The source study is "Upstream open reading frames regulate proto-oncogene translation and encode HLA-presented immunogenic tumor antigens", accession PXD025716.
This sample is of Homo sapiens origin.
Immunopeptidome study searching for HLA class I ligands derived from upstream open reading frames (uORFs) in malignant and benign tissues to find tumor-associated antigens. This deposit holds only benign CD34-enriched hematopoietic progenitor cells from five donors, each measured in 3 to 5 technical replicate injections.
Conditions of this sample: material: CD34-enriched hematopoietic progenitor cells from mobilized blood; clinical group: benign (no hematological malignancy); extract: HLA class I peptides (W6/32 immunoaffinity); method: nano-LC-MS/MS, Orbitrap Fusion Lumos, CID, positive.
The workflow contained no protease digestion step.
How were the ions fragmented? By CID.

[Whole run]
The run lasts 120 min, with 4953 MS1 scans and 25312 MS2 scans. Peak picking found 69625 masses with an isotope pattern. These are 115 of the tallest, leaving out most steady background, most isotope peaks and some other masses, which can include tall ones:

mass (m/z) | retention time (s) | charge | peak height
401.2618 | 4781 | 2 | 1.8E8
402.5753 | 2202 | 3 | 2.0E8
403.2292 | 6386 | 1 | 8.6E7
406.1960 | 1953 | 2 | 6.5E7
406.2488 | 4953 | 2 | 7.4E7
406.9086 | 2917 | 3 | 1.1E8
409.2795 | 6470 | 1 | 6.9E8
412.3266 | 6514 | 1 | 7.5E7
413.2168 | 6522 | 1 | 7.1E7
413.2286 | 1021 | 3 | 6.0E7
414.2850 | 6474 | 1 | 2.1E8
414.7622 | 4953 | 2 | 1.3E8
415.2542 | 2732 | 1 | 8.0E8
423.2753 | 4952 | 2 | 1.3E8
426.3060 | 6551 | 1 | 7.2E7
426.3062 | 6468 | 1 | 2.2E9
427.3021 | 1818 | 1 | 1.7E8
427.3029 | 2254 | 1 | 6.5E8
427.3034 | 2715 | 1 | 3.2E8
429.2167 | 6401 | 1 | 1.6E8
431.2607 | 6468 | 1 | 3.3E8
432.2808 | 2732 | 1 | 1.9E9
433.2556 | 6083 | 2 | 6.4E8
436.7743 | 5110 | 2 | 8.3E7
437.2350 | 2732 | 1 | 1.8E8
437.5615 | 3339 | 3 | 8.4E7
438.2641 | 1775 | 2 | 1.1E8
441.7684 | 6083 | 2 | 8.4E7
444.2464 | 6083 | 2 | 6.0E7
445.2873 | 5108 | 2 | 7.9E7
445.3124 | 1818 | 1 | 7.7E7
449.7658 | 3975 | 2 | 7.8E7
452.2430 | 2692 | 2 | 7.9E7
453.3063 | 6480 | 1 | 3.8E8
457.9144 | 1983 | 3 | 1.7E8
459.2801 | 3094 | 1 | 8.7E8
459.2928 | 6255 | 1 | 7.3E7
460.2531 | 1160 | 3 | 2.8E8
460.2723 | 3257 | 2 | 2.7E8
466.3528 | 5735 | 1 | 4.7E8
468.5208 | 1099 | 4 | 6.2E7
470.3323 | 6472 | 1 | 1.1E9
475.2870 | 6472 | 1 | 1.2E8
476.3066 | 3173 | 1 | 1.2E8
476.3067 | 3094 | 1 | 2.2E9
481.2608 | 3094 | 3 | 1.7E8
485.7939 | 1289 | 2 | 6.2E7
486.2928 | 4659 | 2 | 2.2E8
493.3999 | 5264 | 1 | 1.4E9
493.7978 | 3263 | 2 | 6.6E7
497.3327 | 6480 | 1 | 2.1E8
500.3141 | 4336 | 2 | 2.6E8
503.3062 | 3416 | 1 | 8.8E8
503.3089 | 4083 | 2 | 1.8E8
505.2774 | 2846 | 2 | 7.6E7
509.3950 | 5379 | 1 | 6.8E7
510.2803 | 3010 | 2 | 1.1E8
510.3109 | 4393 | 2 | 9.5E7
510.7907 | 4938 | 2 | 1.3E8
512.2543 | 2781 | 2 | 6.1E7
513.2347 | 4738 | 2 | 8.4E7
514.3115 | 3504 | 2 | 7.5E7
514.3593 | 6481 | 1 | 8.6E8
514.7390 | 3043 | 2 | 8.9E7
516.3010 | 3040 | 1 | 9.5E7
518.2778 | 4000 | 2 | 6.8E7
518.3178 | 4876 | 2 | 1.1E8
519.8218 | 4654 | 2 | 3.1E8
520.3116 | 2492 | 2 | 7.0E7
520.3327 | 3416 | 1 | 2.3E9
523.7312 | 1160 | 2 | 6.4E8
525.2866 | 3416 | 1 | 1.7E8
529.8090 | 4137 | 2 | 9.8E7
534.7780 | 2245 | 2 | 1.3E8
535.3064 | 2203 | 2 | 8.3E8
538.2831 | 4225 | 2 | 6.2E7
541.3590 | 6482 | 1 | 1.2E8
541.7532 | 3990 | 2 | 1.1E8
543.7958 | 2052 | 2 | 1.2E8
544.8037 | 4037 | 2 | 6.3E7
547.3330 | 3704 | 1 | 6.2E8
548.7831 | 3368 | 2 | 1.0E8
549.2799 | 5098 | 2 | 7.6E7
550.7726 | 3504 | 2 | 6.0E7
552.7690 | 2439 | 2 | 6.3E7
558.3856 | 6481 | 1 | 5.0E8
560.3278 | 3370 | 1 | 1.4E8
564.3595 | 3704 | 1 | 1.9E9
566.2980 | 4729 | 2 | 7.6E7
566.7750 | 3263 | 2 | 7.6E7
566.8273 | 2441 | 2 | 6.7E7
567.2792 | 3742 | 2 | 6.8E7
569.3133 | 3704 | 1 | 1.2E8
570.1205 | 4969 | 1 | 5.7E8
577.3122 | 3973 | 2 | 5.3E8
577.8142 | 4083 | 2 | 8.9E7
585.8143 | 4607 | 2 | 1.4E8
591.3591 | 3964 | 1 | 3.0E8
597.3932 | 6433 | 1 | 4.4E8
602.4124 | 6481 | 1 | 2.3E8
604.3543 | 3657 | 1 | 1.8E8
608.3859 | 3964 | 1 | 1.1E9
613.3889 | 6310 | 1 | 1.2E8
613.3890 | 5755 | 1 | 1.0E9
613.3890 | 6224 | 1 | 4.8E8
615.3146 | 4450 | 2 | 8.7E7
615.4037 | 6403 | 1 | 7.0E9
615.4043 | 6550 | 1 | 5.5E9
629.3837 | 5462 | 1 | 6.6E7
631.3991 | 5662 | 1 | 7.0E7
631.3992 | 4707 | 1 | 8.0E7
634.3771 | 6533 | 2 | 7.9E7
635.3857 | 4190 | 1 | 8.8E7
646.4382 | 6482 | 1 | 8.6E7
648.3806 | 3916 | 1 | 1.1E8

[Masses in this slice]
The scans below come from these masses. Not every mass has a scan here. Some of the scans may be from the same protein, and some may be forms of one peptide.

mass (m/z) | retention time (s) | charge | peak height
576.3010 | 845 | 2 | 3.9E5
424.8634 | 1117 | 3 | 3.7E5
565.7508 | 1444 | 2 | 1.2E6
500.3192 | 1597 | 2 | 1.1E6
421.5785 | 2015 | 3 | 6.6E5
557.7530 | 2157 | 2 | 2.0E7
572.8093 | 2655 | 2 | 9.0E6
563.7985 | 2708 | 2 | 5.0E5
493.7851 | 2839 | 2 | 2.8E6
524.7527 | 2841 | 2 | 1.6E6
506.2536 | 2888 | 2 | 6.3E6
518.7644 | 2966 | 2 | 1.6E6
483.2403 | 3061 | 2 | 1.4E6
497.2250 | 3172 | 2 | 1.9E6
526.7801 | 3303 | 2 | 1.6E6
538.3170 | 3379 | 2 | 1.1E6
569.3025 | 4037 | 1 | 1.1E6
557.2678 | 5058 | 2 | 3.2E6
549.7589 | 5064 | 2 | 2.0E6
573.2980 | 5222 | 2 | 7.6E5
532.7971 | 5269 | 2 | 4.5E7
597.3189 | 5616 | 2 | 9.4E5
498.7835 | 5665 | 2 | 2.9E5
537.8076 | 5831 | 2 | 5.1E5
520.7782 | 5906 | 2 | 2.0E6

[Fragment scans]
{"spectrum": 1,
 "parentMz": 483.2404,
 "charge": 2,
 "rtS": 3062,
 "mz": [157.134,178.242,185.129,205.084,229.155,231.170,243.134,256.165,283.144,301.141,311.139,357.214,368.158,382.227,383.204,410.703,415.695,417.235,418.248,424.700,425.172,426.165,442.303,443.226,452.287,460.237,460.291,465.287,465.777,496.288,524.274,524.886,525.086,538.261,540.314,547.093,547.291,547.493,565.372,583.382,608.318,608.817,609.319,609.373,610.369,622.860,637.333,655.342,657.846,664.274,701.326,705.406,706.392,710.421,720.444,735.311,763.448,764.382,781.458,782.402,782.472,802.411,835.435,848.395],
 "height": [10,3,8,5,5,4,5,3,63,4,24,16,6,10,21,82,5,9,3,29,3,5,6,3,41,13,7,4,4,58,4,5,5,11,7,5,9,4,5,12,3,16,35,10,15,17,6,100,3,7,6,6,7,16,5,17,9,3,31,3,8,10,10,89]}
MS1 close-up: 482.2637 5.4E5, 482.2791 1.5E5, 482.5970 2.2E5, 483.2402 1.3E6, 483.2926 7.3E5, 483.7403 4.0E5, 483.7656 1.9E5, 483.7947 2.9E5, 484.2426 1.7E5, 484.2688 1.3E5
Assigned peaks: [(231.170, "y2 +LV"), (540.314, "y5 +THA"), (655.342, "y6 +D"), (802.411, "y7 +F"), (311.139, "b2 +YF"), (426.165, "b3 +D"), (664.274, "b5 +TH"), (735.311, "b6 +A"), (368.158, "b6 2+"), (848.395, "b7 +L"), (424.700, "b7 2+"), (637.333, "y6-H2O"), (415.695, "b7-H2O 2+"), (283.144, "a2")]
Peptide: YFDTHALV
Est. probability: 99%
From: Mitochondrial calcium uniporter regulator 1 (MCUR1, Q96AQ8)
Probably co-isolated: ALATLIHQV, 2+, precursor 483.29. Ions: b2 185.129, b3 256.165, b4 357.214, y3 383.204, y4 496.288, b6 583.382, y5 609.373, y6 710.421, b7 720.444, y7 781.458

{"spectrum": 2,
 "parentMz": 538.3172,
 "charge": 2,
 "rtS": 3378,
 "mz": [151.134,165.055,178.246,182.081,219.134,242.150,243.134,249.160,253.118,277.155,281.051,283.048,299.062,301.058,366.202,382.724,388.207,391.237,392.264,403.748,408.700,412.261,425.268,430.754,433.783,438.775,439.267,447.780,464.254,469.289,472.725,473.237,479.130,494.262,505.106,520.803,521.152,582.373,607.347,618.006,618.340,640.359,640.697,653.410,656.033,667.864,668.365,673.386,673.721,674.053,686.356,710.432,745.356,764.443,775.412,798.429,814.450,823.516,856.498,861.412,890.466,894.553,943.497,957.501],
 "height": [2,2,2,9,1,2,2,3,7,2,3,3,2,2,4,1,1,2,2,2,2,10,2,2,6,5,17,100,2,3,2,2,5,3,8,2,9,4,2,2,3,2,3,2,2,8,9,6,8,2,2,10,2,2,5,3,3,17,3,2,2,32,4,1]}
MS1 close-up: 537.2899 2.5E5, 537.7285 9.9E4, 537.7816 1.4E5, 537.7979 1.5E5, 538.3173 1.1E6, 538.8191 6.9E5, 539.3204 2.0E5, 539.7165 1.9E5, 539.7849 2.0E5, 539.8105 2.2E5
Assigned peaks: [(182.081, "y1 +Y"), (253.118, "y2 +A"), (366.202, "y3 +L"), (494.262, "y4 +Q"), (607.347, "y5 +L"), (469.289, "b4"), (582.373, "b5 +L"), (710.432, "b6 +Q"), (823.516, "b7 +L"), (412.261, "b7 2+"), (894.553, "b8 +A"), (447.780, "b8 2+"), (403.748, "b7-NH3 2+"), (438.775, "b8-H2O 2+"), (439.267, "b8-NH3 2+"), (242.150, "LQ internal")]
Peptide: ARLQLQLAY
Est. probability: 99%
From: Major vault protein (MVP, Q14764)

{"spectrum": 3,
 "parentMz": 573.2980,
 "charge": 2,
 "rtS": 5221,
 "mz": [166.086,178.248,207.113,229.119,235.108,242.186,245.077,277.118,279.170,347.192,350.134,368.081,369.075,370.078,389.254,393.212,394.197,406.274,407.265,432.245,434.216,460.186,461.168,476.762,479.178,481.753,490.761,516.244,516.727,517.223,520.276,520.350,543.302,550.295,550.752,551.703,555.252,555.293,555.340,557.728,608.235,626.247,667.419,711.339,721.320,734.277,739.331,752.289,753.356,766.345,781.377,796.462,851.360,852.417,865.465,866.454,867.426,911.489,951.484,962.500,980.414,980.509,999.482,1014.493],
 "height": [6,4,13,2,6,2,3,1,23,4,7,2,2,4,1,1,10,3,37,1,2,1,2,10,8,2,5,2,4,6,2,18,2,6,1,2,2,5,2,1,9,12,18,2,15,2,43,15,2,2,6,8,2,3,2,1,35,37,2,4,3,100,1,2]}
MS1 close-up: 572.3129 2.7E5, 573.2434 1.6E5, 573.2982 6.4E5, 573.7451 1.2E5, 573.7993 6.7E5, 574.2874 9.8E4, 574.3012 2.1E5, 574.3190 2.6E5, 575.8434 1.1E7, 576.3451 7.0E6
Assigned peaks: [(166.086, "y1 +F"), (279.170, "y2 +I"), (407.265, "y3 +K"), (520.350, "y4 +I"), (667.419, "y5 +F"), (796.462, "y6 +E"), (911.489, "y7 +D"), (235.108, "b2 +SF"), (350.134, "b3 +D"), (479.178, "b4 +E"), (626.247, "b5 +F"), (739.331, "b6 +I"), (867.426, "b7 +K"), (434.216, "b7 2+"), (980.509, "b8 +I"), (490.761, "b8 2+"), (389.254, "y3-H2O"), (461.168, "b4-H2O"), (608.235, "b5-H2O"), (721.320, "b6-H2O"), (962.500, "b8-H2O"), (481.753, "b8-H2O 2+"), (207.113, "a2"), (711.339, "a6"), (242.186, "IK internal"), (245.077, "DE internal"), (277.118, "EF internal")]
Peptide: SFDEFIKIF
Est. probability: 99%
From: Plastin-2 (LCP1, P13796)

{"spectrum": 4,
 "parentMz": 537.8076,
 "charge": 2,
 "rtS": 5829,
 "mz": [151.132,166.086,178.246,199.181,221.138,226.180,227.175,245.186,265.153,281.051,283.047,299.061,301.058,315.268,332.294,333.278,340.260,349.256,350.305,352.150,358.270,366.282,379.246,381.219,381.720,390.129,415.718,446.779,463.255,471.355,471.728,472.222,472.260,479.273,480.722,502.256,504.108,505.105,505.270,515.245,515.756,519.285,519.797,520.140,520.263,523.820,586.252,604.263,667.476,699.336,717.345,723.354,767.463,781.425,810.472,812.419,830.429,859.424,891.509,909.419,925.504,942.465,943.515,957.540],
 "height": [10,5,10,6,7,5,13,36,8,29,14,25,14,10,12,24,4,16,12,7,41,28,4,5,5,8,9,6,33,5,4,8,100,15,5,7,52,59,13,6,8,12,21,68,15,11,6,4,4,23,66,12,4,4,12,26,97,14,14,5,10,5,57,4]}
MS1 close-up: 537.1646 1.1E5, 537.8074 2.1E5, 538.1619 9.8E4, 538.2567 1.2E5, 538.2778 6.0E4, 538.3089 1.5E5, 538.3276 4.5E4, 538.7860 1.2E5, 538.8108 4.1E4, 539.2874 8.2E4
Assigned peaks: none made
Peptide: not identified

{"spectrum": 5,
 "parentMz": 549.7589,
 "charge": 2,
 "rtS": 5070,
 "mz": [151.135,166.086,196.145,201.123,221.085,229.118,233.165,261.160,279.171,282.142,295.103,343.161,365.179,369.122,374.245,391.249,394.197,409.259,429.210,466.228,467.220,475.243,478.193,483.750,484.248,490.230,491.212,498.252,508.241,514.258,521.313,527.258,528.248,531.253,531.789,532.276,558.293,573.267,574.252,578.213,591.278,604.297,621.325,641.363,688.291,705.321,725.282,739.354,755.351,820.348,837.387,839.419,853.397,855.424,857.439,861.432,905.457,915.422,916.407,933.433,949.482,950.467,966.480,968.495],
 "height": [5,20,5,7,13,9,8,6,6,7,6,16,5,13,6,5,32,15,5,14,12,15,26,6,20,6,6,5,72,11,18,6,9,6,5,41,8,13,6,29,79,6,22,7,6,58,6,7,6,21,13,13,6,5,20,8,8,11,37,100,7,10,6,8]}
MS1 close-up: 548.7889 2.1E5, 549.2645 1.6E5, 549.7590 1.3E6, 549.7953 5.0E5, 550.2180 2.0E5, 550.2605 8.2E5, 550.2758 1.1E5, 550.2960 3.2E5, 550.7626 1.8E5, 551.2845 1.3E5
Assigned peaks: [(166.086, "y1 +F"), (279.171, "y2 +L"), (394.197, "y3 +D"), (508.241, "y4 +N"), (621.325, "y5 +L"), (478.193, "b4"), (591.278, "b5 +L"), (705.321, "b6 +N"), (820.348, "b7 +D"), (933.433, "b8 +L"), (261.160, "y2-H2O"), (490.230, "y4-H2O"), (491.212, "y4-NH3"), (604.297, "y5-NH3"), (573.267, "b5-H2O"), (574.252, "b5-NH3"), (688.291, "b6-NH3"), (915.422, "b8-H2O"), (916.407, "b8-NH3"), (201.123, "DL-CO internal"), (229.118, "DL internal"), (343.161, "LND internal")]
Peptide: SFNELNDLF
Est. probability: 99%
From: Plastin-2 (LCP1, P13796)

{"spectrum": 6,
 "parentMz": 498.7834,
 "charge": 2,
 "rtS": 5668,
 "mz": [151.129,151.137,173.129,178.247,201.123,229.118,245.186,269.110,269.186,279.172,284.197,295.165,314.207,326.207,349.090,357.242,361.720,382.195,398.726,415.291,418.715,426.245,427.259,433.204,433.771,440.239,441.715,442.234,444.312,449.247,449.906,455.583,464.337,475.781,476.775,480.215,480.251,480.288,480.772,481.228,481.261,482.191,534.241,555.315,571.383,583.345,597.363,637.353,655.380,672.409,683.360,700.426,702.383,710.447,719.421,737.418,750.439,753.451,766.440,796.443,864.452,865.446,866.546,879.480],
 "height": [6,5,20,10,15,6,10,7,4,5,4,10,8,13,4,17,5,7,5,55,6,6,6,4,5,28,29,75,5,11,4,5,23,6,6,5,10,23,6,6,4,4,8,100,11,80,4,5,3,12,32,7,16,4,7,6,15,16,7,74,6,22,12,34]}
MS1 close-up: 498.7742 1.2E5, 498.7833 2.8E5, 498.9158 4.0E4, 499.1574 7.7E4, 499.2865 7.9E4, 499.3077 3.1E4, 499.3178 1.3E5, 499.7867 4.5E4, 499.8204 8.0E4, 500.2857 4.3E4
Assigned peaks: [(382.195, "y3 +YSL"), (683.360, "y6 +STL"), (796.443, "y7 +L"), (201.123, "b2 +LS"), (314.207, "b3 +L"), (597.363, "b6-H2O"), (173.129, "a2")]
Peptide: LSLSTLYSL
Est. probability: 80%
From: RING finger protein unkempt homolog (UNK, Q9C0B0), if the peptide is right
Probably co-isolated: ALIEGVGILL, 2+, precursor 499.32. Ions: y2 245.186, y4 415.291, y6 571.383, b6 583.345, y7 700.426, b8 753.451

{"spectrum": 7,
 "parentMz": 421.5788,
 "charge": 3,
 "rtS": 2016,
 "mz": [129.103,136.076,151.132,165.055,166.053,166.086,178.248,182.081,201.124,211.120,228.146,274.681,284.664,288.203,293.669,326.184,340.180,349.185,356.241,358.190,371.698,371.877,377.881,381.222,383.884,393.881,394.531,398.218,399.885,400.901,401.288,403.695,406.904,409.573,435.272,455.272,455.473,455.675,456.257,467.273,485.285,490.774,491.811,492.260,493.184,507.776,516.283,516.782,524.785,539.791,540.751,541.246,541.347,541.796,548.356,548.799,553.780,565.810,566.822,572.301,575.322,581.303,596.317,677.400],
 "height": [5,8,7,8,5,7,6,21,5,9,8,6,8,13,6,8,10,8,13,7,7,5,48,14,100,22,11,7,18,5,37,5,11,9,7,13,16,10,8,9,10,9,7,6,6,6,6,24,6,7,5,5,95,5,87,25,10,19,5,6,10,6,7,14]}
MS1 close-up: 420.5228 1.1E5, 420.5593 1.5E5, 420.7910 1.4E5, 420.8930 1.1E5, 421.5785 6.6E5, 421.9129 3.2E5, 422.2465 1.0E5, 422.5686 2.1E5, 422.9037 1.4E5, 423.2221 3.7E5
Assigned peaks: [(288.203, "y2 +RL"), (401.288, "y3 +L"), (548.356, "y4 +F"), (274.681, "y4 2+"), (677.400, "y5 +E"), (228.146, "b2 +AR"), (356.241, "b3 +K"), (485.285, "b4 +E"), (293.669, "b5 2+ +T"), (358.190, "b6 2+ +E"), (211.120, "b2-NH3"), (467.273, "b4-H2O"), (284.664, "b5-H2O 2+"), (349.185, "b6-H2O 2+")]
Peptide: ARKETEFLRL
Est. probability: 99%
From: Serine/threonine-protein kinase 38 (STK38, Q15208) (or a close relative)

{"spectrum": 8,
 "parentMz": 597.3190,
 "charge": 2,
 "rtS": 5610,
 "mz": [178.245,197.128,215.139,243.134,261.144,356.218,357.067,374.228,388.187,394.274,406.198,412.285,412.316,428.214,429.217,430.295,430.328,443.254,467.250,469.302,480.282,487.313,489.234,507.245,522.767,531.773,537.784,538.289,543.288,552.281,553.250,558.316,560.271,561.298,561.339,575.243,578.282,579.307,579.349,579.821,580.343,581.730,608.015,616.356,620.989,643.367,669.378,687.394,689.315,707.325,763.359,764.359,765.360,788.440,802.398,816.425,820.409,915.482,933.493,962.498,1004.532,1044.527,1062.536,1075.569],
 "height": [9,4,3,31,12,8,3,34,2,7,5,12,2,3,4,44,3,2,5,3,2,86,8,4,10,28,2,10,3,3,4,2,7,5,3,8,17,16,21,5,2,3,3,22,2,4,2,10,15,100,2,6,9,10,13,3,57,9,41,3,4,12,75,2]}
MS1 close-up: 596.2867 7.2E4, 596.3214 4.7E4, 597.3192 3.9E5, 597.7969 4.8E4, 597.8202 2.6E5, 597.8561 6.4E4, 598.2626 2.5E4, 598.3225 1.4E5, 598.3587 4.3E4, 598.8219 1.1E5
Assigned peaks: [(261.144, "y2 +EL"), (374.228, "y3 +L"), (487.313, "y4 +I"), (616.356, "y5 +E"), (687.394, "y6 +A"), (788.440, "y7 +T"), (406.198, "b3 +EYL"), (507.245, "b4 +T"), (578.282, "b5 +A"), (707.325, "b6 +E"), (820.409, "b7 +I"), (933.493, "b8 +L"), (1062.536, "b9 +E"), (243.134, "y2-H2O"), (356.218, "y3-H2O"), (469.302, "y4-H2O"), (669.378, "y6-H2O"), (388.187, "b3-H2O"), (489.234, "b4-H2O"), (560.271, "b5-H2O"), (689.315, "b6-H2O"), (802.398, "b7-H2O"), (915.482, "b8-H2O"), (1044.527, "b9-H2O"), (197.128, "LT-H2O internal"), (215.139, "LT internal")]
Peptide: EYLTAEILEL
Est. probability: 99%
From: Histone H2A type 1-D (H2AC7, P20671) (or a close relative)

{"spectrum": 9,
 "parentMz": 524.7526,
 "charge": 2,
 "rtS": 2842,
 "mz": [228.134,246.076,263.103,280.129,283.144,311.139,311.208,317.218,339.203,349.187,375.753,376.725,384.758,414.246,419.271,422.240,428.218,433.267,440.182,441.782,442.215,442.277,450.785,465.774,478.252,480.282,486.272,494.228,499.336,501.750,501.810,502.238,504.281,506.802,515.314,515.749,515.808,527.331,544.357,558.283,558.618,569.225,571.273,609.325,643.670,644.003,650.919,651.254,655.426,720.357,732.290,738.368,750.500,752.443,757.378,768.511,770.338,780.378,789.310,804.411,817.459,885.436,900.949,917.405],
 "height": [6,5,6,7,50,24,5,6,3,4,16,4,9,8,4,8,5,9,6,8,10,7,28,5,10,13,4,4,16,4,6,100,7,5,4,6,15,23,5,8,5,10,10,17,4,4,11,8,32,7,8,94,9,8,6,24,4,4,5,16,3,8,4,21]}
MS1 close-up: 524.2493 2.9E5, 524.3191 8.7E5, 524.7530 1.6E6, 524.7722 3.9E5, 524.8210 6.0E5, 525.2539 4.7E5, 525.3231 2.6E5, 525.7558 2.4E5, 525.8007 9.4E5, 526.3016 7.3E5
Assigned peaks: [(317.218, "y3 +GKI"), (480.282, "y4 +Y"), (609.325, "y5 +E"), (738.368, "y6 +E"), (885.436, "y7 +F"), (311.139, "b2 +YF"), (440.182, "b3 +E"), (569.225, "b4 +E"), (732.290, "b5 +Y"), (789.310, "b6 +G"), (917.405, "b7 +K"), (720.357, "y6-H2O"), (283.144, "a2"), (515.749, "p-H2O 2+"), (349.187, "YGK internal")]
Peptide: YFEEYGKI
Est. probability: 99%
From: Heterogeneous nuclear ribonucleoproteins A2/B1 (HNRNPA2B1, P22626)
Probably co-isolated: GRSLIKLNF, 2+, precursor 524.32. Ions: y2 280.129, b4 414.246, b5 527.331, b6 655.426, b7 768.511

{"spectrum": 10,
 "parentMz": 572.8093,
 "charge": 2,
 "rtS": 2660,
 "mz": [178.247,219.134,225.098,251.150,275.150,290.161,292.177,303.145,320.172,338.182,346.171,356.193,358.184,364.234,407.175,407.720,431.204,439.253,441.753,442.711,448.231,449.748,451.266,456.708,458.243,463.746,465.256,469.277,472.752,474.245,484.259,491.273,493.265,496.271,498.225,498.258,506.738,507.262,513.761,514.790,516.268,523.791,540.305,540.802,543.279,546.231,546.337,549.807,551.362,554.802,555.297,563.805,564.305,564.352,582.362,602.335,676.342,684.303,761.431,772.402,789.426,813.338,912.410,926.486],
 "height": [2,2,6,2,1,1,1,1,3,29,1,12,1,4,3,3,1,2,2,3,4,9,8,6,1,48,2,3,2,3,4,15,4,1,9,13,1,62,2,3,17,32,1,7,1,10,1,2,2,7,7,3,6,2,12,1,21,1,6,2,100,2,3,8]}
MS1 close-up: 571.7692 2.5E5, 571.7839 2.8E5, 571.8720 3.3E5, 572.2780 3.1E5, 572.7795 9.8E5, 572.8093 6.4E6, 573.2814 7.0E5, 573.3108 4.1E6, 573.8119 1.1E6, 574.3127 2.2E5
Assigned peaks: [(219.134, "y2 +SI"), (356.193, "y3 +H"), (469.277, "y4 +I"), (582.362, "y5 +I"), (320.172, "b2 +RY"), (448.231, "b3 +Q"), (676.342, "b5 +DI"), (789.426, "b6 +I"), (926.486, "b7 +H"), (463.746, "b7 2+"), (507.262, "b8 2+ +S"), (338.182, "y3-H2O"), (451.266, "y4-H2O"), (564.352, "y5-H2O"), (303.145, "b2-NH3"), (431.204, "b3-NH3"), (546.231, "b4-NH3"), (772.402, "b6-NH3"), (498.258, "b8-H2O 2+"), (292.177, "a2"), (761.431, "a6"), (563.805, "p-H2O 2+"), (225.098, "HS internal"), (251.150, "IH internal"), (364.234, "IIH internal")]
Peptide: RYQDIIHSI
Est. probability: 99%
From: Tyrosine-protein kinase BAZ1B (BAZ1B, Q9UIG0)

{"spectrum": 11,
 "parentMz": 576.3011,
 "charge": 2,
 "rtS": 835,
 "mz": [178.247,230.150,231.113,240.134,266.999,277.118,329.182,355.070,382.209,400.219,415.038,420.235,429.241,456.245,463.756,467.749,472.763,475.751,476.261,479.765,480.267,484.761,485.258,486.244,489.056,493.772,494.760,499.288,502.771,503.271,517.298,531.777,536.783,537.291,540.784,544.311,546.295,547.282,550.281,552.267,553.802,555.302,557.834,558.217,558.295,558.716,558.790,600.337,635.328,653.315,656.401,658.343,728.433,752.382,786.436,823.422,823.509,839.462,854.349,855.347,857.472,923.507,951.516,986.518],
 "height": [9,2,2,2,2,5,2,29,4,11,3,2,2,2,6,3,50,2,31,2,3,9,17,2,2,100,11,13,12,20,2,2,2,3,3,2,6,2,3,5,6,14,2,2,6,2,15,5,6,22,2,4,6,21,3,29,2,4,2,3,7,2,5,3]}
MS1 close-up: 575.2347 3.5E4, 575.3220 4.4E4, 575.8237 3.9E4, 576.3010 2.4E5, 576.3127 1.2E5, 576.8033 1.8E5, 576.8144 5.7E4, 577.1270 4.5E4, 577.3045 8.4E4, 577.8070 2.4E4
Assigned peaks: [(552.267, "y4"), (653.315, "y5 +T"), (752.382, "y6 +V"), (823.422, "y7 +A"), (951.516, "y8 +K"), (476.261, "y8 2+"), (540.784, "y9 2+ +E"), (329.182, "b3 +AEK"), (400.219, "b4 +A"), (499.288, "b5 +V"), (600.337, "b6 +T"), (728.433, "b7 +K"), (857.472, "b8 +E"), (429.241, "b8 2+"), (986.518, "b9 +E"), (277.118, "y2-H2O"), (467.749, "y8-NH3 2+"), (531.777, "y9-H2O 2+"), (382.209, "b4-H2O"), (839.462, "b8-H2O"), (420.235, "b8-H2O 2+"), (484.761, "b9-H2O 2+")]
Peptide: AEKAVTKEEF
Est. probability: 99%
From: Small ribosomal subunit protein uS2B (RPSA2, A0A8I5KQE6) (or a close relative)

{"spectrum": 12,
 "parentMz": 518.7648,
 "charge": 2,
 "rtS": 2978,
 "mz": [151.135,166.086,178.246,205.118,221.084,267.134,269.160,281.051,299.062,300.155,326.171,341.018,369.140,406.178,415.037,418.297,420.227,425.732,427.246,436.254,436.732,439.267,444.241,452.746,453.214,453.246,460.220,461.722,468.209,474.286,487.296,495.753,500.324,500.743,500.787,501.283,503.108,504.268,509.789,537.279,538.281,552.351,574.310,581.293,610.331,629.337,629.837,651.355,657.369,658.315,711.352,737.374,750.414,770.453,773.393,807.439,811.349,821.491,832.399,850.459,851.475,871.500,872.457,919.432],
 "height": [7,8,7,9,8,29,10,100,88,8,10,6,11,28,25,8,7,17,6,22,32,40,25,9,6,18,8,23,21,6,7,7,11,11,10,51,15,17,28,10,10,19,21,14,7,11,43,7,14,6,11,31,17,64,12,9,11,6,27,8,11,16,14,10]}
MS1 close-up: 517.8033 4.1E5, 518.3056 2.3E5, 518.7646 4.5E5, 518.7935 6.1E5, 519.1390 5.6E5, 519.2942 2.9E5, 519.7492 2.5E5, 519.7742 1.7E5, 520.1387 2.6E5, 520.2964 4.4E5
Assigned peaks: [(574.310, "y5"), (737.374, "y6 +Y"), (850.459, "y7 +I"), (425.732, "y7 2+"), (300.155, "b3 +GEI")]
Peptide: GEIYGRVGW
Est. probability: 90%
From: Proto-oncogene vav (VAV1, P15498)

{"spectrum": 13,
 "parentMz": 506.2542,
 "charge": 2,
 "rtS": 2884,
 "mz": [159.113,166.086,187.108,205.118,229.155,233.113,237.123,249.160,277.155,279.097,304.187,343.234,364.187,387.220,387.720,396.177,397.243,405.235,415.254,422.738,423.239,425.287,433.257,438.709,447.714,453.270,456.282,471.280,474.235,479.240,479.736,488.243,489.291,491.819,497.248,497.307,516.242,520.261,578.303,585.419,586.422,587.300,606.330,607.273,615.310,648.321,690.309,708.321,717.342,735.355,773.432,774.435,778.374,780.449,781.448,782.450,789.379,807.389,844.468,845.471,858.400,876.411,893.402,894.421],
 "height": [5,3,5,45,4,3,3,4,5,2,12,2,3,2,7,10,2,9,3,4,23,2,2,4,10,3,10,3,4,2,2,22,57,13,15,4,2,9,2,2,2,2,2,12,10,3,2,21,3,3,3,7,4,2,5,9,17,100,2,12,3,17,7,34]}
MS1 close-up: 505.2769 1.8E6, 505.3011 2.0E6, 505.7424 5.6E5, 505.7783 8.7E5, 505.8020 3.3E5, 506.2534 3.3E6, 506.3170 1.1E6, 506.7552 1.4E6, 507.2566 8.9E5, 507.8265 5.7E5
Assigned peaks: [(205.118, "y2 +SV"), (304.187, "y3 +V"), (405.235, "y4 +T"), (520.261, "y5 +D"), (648.321, "y6 +Q"), (735.355, "y7 +S"), (277.155, "b2 +YL"), (364.187, "b3 +S"), (607.273, "b5 +QD"), (708.321, "b6 +T"), (807.389, "b7 +V"), (894.421, "b8 +S"), (187.108, "y2-H2O"), (387.220, "y4-H2O"), (717.342, "y7-H2O"), (474.235, "b4-H2O"), (690.309, "b6-H2O"), (789.379, "b7-H2O"), (876.411, "b8-H2O"), (249.160, "a2"), (497.248, "p-H2O 2+")]
Peptide: YLSQDTVSV
Est. probability: 99%
From: Cathepsin D (CTSD, P07339)

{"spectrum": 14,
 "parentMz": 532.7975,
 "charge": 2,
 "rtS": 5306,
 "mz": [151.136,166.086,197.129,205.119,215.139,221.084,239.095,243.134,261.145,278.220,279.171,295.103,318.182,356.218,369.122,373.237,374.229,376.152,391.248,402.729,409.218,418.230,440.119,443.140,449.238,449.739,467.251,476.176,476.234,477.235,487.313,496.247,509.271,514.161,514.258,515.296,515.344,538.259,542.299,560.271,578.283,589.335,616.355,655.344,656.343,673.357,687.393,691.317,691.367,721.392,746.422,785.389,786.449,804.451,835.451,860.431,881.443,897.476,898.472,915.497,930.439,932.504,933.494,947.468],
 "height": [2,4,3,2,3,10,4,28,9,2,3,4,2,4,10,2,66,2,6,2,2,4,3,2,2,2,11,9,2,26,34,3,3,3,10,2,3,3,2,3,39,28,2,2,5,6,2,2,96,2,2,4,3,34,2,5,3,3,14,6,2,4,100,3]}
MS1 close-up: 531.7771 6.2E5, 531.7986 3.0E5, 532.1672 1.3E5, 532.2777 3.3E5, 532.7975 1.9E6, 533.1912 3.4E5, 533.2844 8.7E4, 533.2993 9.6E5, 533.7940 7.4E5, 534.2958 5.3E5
Compared with scan 8, this peptide measures about 129.04 Da lighter. The peaks in common include that scan's y2, y3, y4, y5 and y6. Moved by the same mass: scan 8's b5 to 449.238 (b4 here), b6 to 578.283 (b5 here), b7 to 691.367 (b6 here), b8 to 804.451 (b7 here), b9 to 933.494 (b8 here).
Assigned peaks: [(261.145, "y2 +EL"), (374.229, "y3 +L"), (487.313, "y4 +I"), (616.355, "y5 +E"), (687.393, "y6 +A"), (449.238, "b4"), (578.283, "b5 +E"), (691.367, "b6 +I"), (804.451, "b7 +L"), (933.494, "b8 +E"), (243.134, "y2-H2O"), (356.218, "y3-H2O"), (560.271, "b5-H2O"), (673.357, "b6-H2O"), (197.129, "LT-H2O internal"), (215.139, "LT internal")]
Peptide: YLTAEILEL
Est. probability: 98%
From: Histone H2A type 1-D (H2AC7, P20671) (or a close relative)

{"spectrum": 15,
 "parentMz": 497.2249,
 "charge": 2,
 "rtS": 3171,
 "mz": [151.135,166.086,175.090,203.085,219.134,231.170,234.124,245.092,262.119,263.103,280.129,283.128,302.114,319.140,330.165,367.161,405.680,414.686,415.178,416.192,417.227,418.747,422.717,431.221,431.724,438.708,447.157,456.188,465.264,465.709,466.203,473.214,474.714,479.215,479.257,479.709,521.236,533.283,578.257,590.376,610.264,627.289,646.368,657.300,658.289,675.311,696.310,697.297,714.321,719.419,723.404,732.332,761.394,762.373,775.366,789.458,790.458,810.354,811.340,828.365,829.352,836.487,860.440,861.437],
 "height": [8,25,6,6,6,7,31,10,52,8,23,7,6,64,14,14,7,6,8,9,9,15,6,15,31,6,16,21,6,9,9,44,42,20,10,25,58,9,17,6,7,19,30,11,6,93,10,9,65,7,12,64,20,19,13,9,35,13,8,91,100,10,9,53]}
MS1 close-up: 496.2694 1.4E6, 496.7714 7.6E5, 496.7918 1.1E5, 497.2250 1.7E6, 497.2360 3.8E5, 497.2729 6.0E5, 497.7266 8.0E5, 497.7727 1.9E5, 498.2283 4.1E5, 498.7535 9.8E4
Assigned peaks: [(166.086, "y1 +F"), (280.129, "y2 +N"), (367.161, "y3 +S"), (521.236, "y5 +PG"), (578.257, "y6 +G"), (675.311, "y7 +P"), (732.332, "y8 +G"), (262.119, "b2 +NF"), (319.140, "b3 +G"), (416.192, "b4 +P"), (473.214, "b5 +G"), (627.289, "b7 +PG"), (714.321, "b8 +S"), (828.365, "b9 +N"), (263.103, "y2-NH3"), (657.300, "y7-H2O"), (658.289, "y7-NH3"), (245.092, "b2-NH3"), (302.114, "b3-NH3"), (456.188, "b5-NH3"), (610.264, "b7-NH3"), (696.310, "b8-H2O"), (697.297, "b8-NH3"), (810.354, "b9-H2O"), (811.340, "b9-NH3"), (234.124, "a2")]
Peptide: NFGPGPGSNF
Est. probability: 99%
From: Heterogeneous nuclear ribonucleoproteins A2/B1 (HNRNPA2B1, P22626)

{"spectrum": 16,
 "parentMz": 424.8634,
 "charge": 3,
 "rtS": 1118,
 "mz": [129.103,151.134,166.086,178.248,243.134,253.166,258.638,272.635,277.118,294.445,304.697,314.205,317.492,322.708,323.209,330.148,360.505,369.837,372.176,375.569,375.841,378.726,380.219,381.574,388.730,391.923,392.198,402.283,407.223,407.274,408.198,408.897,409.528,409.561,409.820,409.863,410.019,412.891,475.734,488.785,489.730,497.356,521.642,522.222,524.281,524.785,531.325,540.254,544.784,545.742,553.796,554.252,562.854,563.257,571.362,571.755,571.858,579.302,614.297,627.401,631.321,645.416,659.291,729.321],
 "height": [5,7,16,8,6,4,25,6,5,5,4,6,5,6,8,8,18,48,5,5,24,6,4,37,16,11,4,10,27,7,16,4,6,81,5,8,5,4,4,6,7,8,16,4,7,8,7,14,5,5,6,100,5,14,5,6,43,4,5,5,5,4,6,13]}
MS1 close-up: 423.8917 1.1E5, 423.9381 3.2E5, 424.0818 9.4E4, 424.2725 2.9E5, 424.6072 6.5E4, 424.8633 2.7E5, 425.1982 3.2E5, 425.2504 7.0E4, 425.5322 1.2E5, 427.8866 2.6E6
Assigned peaks: [(166.086, "y1 +F"), (614.297, "y4 +RYE"), (729.321, "y5 +D"), (272.635, "b4 2+"), (659.291, "b5 +D"), (330.148, "b5 2+"), (408.198, "b6 2+ +R"), (489.730, "b7 2+ +Y"), (554.252, "b8 2+ +E"), (277.118, "y2-H2O"), (545.742, "b8-NH3 2+")]
Peptide: YRSHDRYEF
Est. probability: 99%
From: Zinc finger protein Aiolos (IKZF3, Q9UKT9)

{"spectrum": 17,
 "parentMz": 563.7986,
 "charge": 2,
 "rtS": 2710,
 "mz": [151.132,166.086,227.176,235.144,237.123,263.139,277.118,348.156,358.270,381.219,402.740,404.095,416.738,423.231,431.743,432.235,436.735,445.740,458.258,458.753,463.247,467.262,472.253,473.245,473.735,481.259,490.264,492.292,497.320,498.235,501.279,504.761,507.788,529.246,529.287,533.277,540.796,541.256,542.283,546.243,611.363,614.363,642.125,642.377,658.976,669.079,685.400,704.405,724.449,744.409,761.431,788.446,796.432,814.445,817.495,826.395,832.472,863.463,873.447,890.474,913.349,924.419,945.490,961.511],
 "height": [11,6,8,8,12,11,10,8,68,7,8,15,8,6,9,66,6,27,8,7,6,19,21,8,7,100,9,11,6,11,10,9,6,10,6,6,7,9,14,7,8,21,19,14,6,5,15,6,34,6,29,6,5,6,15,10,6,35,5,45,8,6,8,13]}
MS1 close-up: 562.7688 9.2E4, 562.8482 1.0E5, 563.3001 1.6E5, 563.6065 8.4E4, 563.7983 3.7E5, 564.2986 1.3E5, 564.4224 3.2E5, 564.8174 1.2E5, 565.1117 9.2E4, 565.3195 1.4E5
Assigned peaks: [(166.086, "y1 +F"), (237.123, "y2 +A"), (501.279, "b4"), (614.363, "b5 +L"), (761.431, "b6 +F"), (381.219, "b6 2+"), (890.474, "b7 +E"), (445.740, "b7 2+"), (961.511, "b8 +A"), (481.259, "b8 2+"), (348.156, "y3-H2O"), (744.409, "b6-NH3"), (873.447, "b7-NH3"), (436.735, "b7-H2O 2+"), (472.253, "b8-H2O 2+"), (458.258, "KSEL internal")]
Peptide: RKSELFEAF
Est. probability: 70%
Other candidates: KRSELFEAF 20%
The fragments do not clearly separate these candidates.

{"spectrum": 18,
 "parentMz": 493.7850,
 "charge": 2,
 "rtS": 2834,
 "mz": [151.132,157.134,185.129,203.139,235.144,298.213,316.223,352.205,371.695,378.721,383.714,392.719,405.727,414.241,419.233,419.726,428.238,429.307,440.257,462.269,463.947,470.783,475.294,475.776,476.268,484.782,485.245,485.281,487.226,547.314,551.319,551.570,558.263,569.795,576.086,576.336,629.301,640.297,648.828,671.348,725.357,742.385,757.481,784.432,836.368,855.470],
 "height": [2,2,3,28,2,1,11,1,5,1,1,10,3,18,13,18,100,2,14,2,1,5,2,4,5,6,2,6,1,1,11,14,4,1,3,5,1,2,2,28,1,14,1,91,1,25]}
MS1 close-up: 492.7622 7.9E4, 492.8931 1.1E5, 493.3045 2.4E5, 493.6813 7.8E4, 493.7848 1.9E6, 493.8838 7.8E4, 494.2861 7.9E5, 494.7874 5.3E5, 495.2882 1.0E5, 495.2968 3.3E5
Assigned peaks: [(203.139, "y2 +AL"), (316.223, "y3 +I"), (429.307, "y4 +L"), (487.226, "b4"), (558.263, "b5 +A"), (671.348, "b6 +L"), (784.432, "b7 +I"), (392.719, "b7 2+"), (855.470, "b8 +A"), (428.238, "b8 2+"), (185.129, "y2-H2O"), (298.213, "y3-H2O"), (383.714, "b7-H2O 2+"), (419.233, "b8-H2O 2+"), (419.726, "b8-NH3 2+"), (484.782, "p-H2O 2+"), (485.281, "p-H2O 2+ iso1")]
Peptide: SRNEALIAL
Est. probability: 98%
From: Plastin-2 (LCP1, P13796) (or a close relative)

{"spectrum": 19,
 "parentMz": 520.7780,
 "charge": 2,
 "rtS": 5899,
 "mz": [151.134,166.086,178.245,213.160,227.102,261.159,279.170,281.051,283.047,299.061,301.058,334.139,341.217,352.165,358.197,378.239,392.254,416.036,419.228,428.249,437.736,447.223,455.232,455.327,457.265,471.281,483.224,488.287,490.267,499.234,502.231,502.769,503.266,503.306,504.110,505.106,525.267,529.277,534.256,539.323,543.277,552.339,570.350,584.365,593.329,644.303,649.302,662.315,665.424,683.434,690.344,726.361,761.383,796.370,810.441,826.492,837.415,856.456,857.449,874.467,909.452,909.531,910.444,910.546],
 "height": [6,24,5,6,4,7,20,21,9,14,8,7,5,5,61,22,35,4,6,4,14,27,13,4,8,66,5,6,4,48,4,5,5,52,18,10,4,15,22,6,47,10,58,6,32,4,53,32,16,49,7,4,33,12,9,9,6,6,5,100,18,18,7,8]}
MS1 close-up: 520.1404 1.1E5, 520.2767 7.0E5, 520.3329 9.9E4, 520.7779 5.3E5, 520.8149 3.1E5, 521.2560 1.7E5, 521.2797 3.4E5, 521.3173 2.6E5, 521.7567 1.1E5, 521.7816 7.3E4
Assigned peaks: [(392.254, "y3 +FLL"), (539.323, "y4 +F"), (810.441, "y7 +PSS"), (502.231, "b5"), (649.302, "b6 +F"), (796.370, "b7 +F"), (909.452, "b8 +L")]
Peptide: VMPSSFFLL
Est. probability: 90%
From: TIP41-like protein (TIPRL, O75663)
Probably co-isolated: AFDLSQVLF, 2+, precursor 520.28. Ions: y1 166.086, y2 279.170, b3 334.139, y3 378.239, b4 447.223, b5 534.256, y5 593.329, b6 662.315, b7 761.383, b8 874.467

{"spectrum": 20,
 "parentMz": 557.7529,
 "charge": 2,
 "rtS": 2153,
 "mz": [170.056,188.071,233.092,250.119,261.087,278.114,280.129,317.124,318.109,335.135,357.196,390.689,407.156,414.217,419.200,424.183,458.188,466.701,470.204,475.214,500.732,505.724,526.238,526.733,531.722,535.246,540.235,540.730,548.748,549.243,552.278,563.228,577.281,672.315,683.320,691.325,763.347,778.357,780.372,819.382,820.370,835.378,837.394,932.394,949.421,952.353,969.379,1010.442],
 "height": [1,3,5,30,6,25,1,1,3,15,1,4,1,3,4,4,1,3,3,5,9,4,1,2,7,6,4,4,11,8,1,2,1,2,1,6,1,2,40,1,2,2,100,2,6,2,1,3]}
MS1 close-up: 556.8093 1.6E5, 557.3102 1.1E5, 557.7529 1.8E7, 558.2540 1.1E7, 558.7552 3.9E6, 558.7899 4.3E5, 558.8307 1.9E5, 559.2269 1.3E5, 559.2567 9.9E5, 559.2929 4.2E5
Assigned peaks: [(280.129, "y2 +NF"), (424.183, "y4 +SG"), (552.278, "y5 +K"), (683.320, "y6 +M"), (780.372, "y7 +P"), (390.689, "y7 2+"), (837.394, "y8 +G"), (419.200, "y8 2+"), (500.732, "y9 2+ +Y"), (278.114, "b2 +NY"), (335.135, "b3 +G"), (563.228, "b5 +PM"), (691.325, "b6 +K"), (778.357, "b7 +S"), (835.378, "b8 +G"), (949.421, "b9 +N"), (475.214, "b9 2+"), (407.156, "y4-NH3"), (763.347, "y7-NH3"), (819.382, "y8-H2O"), (820.370, "y8-NH3"), (261.087, "b2-NH3"), (317.124, "b3-H2O"), (318.109, "b3-NH3"), (932.394, "b9-NH3"), (466.701, "b9-NH3 2+"), (250.119, "a2"), (548.748, "p-H2O 2+"), (549.243, "p-NH3 2+"), (357.196, "PMK internal"), (414.217, "GPMK internal")]
Peptide: NYGPMKSGNF
Est. probability: 99%
From: Heterogeneous nuclear ribonucleoproteins A2/B1 (HNRNPA2B1, P22626)

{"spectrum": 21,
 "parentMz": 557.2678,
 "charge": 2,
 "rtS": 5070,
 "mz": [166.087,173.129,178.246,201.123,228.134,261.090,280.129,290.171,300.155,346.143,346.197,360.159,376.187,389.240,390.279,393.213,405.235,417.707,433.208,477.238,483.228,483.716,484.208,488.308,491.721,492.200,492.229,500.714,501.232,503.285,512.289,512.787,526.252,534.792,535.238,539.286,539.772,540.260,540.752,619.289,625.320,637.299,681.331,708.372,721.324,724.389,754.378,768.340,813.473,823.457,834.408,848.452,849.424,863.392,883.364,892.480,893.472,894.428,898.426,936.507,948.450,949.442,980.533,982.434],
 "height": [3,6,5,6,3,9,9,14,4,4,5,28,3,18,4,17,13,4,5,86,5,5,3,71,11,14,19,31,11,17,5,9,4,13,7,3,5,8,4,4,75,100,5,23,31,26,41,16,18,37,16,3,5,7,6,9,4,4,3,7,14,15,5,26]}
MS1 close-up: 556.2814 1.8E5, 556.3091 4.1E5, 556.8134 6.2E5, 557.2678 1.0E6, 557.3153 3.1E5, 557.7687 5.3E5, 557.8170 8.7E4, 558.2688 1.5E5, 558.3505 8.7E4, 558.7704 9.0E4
Assigned peaks: [(346.197, "y3 +DVI"), (477.238, "y4 +M"), (681.331, "y6 +GF"), (849.424, "y8 +PA"), (433.208, "b4"), (637.299, "b6 +GF"), (768.340, "b7 +M"), (883.364, "b8 +D"), (982.434, "b9 +V"), (619.289, "b6-H2O"), (346.143, "MDV internal")]
Peptide: TYPAGFMDVI
Est. probability: 98%
From: Small ribosomal subunit protein eS4, X isoform (RPS4X, P62701) (or a close relative)
Probably co-isolated: MEVPTYLNF, 2+, precursor 557.27. Ions: y1 166.087, b2 261.090, y2 280.129, b3 360.159, y3 393.213, b6 721.324, y6 754.378, b7 834.408, b8 948.450

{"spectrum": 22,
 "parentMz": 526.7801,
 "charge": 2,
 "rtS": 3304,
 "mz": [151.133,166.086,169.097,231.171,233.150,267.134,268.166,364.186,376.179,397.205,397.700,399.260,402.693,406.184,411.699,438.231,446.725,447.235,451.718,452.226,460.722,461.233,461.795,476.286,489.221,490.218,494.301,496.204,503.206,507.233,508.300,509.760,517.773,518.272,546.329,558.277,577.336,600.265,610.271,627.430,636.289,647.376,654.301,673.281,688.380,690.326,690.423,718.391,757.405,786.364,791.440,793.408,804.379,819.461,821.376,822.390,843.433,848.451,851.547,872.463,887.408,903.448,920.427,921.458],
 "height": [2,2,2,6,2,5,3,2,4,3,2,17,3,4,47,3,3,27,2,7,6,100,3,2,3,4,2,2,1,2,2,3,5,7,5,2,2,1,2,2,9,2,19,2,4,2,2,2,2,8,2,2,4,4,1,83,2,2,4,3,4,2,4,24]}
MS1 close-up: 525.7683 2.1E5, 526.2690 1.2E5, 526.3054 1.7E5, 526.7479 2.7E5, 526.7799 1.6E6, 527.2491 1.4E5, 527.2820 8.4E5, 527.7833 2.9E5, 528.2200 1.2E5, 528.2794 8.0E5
Assigned peaks: [(231.171, "y2 +LV"), (399.260, "y4 +PA"), (654.301, "b6"), (376.179, "b7 2+ +P"), (822.390, "b8 +A"), (411.699, "b8 2+"), (636.289, "b6-H2O"), (804.379, "b8-H2O"), (402.693, "b8-H2O 2+"), (517.773, "p-H2O 2+"), (518.272, "p-NH3 2+"), (169.097, "PA internal")]
Peptide: QYHGPAPALV
Est. probability: 65%
From: Mitochondrial calcium uniporter regulator 1 (MCUR1, Q96AQ8), if the peptide is right
Probably co-isolated: KYLATLETL, 2+, precursor 526.31. Ions: y2 233.150, b4 476.286, b5 577.336, b6 690.423, b7 819.461

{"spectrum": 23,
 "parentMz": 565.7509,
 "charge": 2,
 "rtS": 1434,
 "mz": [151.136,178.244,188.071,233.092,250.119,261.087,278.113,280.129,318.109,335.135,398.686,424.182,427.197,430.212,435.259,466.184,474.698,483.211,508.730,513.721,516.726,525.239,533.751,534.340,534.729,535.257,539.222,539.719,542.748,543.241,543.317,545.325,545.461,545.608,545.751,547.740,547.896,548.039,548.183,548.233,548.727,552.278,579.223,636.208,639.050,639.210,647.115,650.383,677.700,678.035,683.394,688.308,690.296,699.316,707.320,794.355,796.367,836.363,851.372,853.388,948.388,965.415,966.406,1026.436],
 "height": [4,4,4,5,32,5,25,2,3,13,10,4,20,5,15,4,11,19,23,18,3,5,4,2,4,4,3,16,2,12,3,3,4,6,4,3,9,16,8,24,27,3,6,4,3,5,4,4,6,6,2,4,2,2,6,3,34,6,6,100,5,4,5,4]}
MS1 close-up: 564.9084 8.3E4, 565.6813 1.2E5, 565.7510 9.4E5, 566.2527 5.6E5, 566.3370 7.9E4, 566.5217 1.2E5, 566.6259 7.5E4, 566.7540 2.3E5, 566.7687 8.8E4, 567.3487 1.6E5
Compared with scan 20, the neutral mass is about 16.00 Da heavier. Shared peaks include that scan's b2, b3, y2, y4 and y5. Shifted by that mass: scan 20's b5 to 579.223, b6 to 707.320, b7 to 794.355, b8 to 851.372, b9 to 965.415.
Assigned peaks: [(280.129, "y2 +NF"), (424.182, "y4 +SG"), (552.278, "y5 +K"), (699.316, "y6 +M[Oxidation]"), (796.367, "y7 +P"), (398.686, "y7 2+"), (853.388, "y8 +G"), (427.197, "y8 2+"), (508.730, "y9 2+ +Y"), (278.113, "b2 +NY"), (335.135, "b3 +G"), (579.223, "b5 +PM[Oxidation]"), (707.320, "b6 +K"), (794.355, "b7 +S"), (851.372, "b8 +G"), (965.415, "b9 +N"), (483.211, "b9 2+"), (836.363, "y8-NH3"), (261.087, "b2-NH3"), (318.109, "b3-NH3"), (690.296, "b6-NH3"), (948.388, "b9-NH3"), (474.698, "b9-NH3 2+"), (250.119, "a2"), (533.751, "p-CH4SO 2+"), (430.212, "GPM[Oxidation]K internal")]
Peptide: NYGPM[Oxidation]KSGNF
Est. probability: 99%
From: Heterogeneous nuclear ribonucleoproteins A2/B1 (HNRNPA2B1, P22626)

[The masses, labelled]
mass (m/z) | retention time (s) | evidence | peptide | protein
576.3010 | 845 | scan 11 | AEKAVTKEEF | RPSA2 (or a close relative)
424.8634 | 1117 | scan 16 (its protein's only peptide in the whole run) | YRSHDRYEF | IKZF3 (rests on one peptide)
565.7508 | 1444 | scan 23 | NYGPM[Oxidation]KSGNF | HNRNPA2B1
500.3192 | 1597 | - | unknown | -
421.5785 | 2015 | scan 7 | ARKETEFLRL | STK38 (or a close relative)
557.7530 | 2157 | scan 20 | NYGPMKSGNF | HNRNPA2B1
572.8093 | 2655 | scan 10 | RYQDIIHSI | BAZ1B
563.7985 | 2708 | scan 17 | RKSELFEAF (uncertain) | -
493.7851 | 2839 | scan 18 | SRNEALIAL | LCP1 (or a close relative)
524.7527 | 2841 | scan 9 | YFEEYGKI | HNRNPA2B1
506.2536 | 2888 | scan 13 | YLSQDTVSV | CTSD
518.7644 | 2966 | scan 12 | GEIYGRVGW | VAV1
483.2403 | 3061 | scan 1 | YFDTHALV | MCUR1
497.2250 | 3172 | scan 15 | NFGPGPGSNF | HNRNPA2B1
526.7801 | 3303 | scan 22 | QYHGPAPALV (uncertain) | MCUR1, if the peptide is right
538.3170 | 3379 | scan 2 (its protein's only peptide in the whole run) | ARLQLQLAY | MVP (rests on one peptide)
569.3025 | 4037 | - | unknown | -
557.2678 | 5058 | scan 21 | TYPAGFMDVI | RPS4X (or a close relative)
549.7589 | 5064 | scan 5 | SFNELNDLF | LCP1
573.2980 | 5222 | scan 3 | SFDEFIKIF | LCP1
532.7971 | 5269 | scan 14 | YLTAEILEL | H2AC7 (or a close relative)
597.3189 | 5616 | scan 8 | EYLTAEILEL | H2AC7 (or a close relative)
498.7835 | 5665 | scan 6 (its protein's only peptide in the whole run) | LSLSTLYSL (uncertain) | UNK, if the peptide is right (rests on one peptide)
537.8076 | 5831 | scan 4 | unknown | -
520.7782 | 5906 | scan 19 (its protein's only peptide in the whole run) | VMPSSFFLL | TIPRL (rests on one peptide)

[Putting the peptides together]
- Scans 3, 5 and 18: 3 peptides of Plastin-2 (LCP1, P13796). These scans cover residues 30-38, 70-78 and 243-251 of its 627 residues. 1 of the peptides could also come from a close relative.
- Scans 8 and 14: 2 peptides of Histone H2A type 1-D (H2AC7, P20671). These scans cover residues 57-66 of its 130 residues. Each could also come from a close relative.
- Scans 9, 15, 20 and 23: 3 peptides of Heterogeneous nuclear ribonucleoproteins A2/B1 (HNRNPA2B1, P22626). These scans cover residues 131-138, 218-227 and 312-321 of its 353 residues.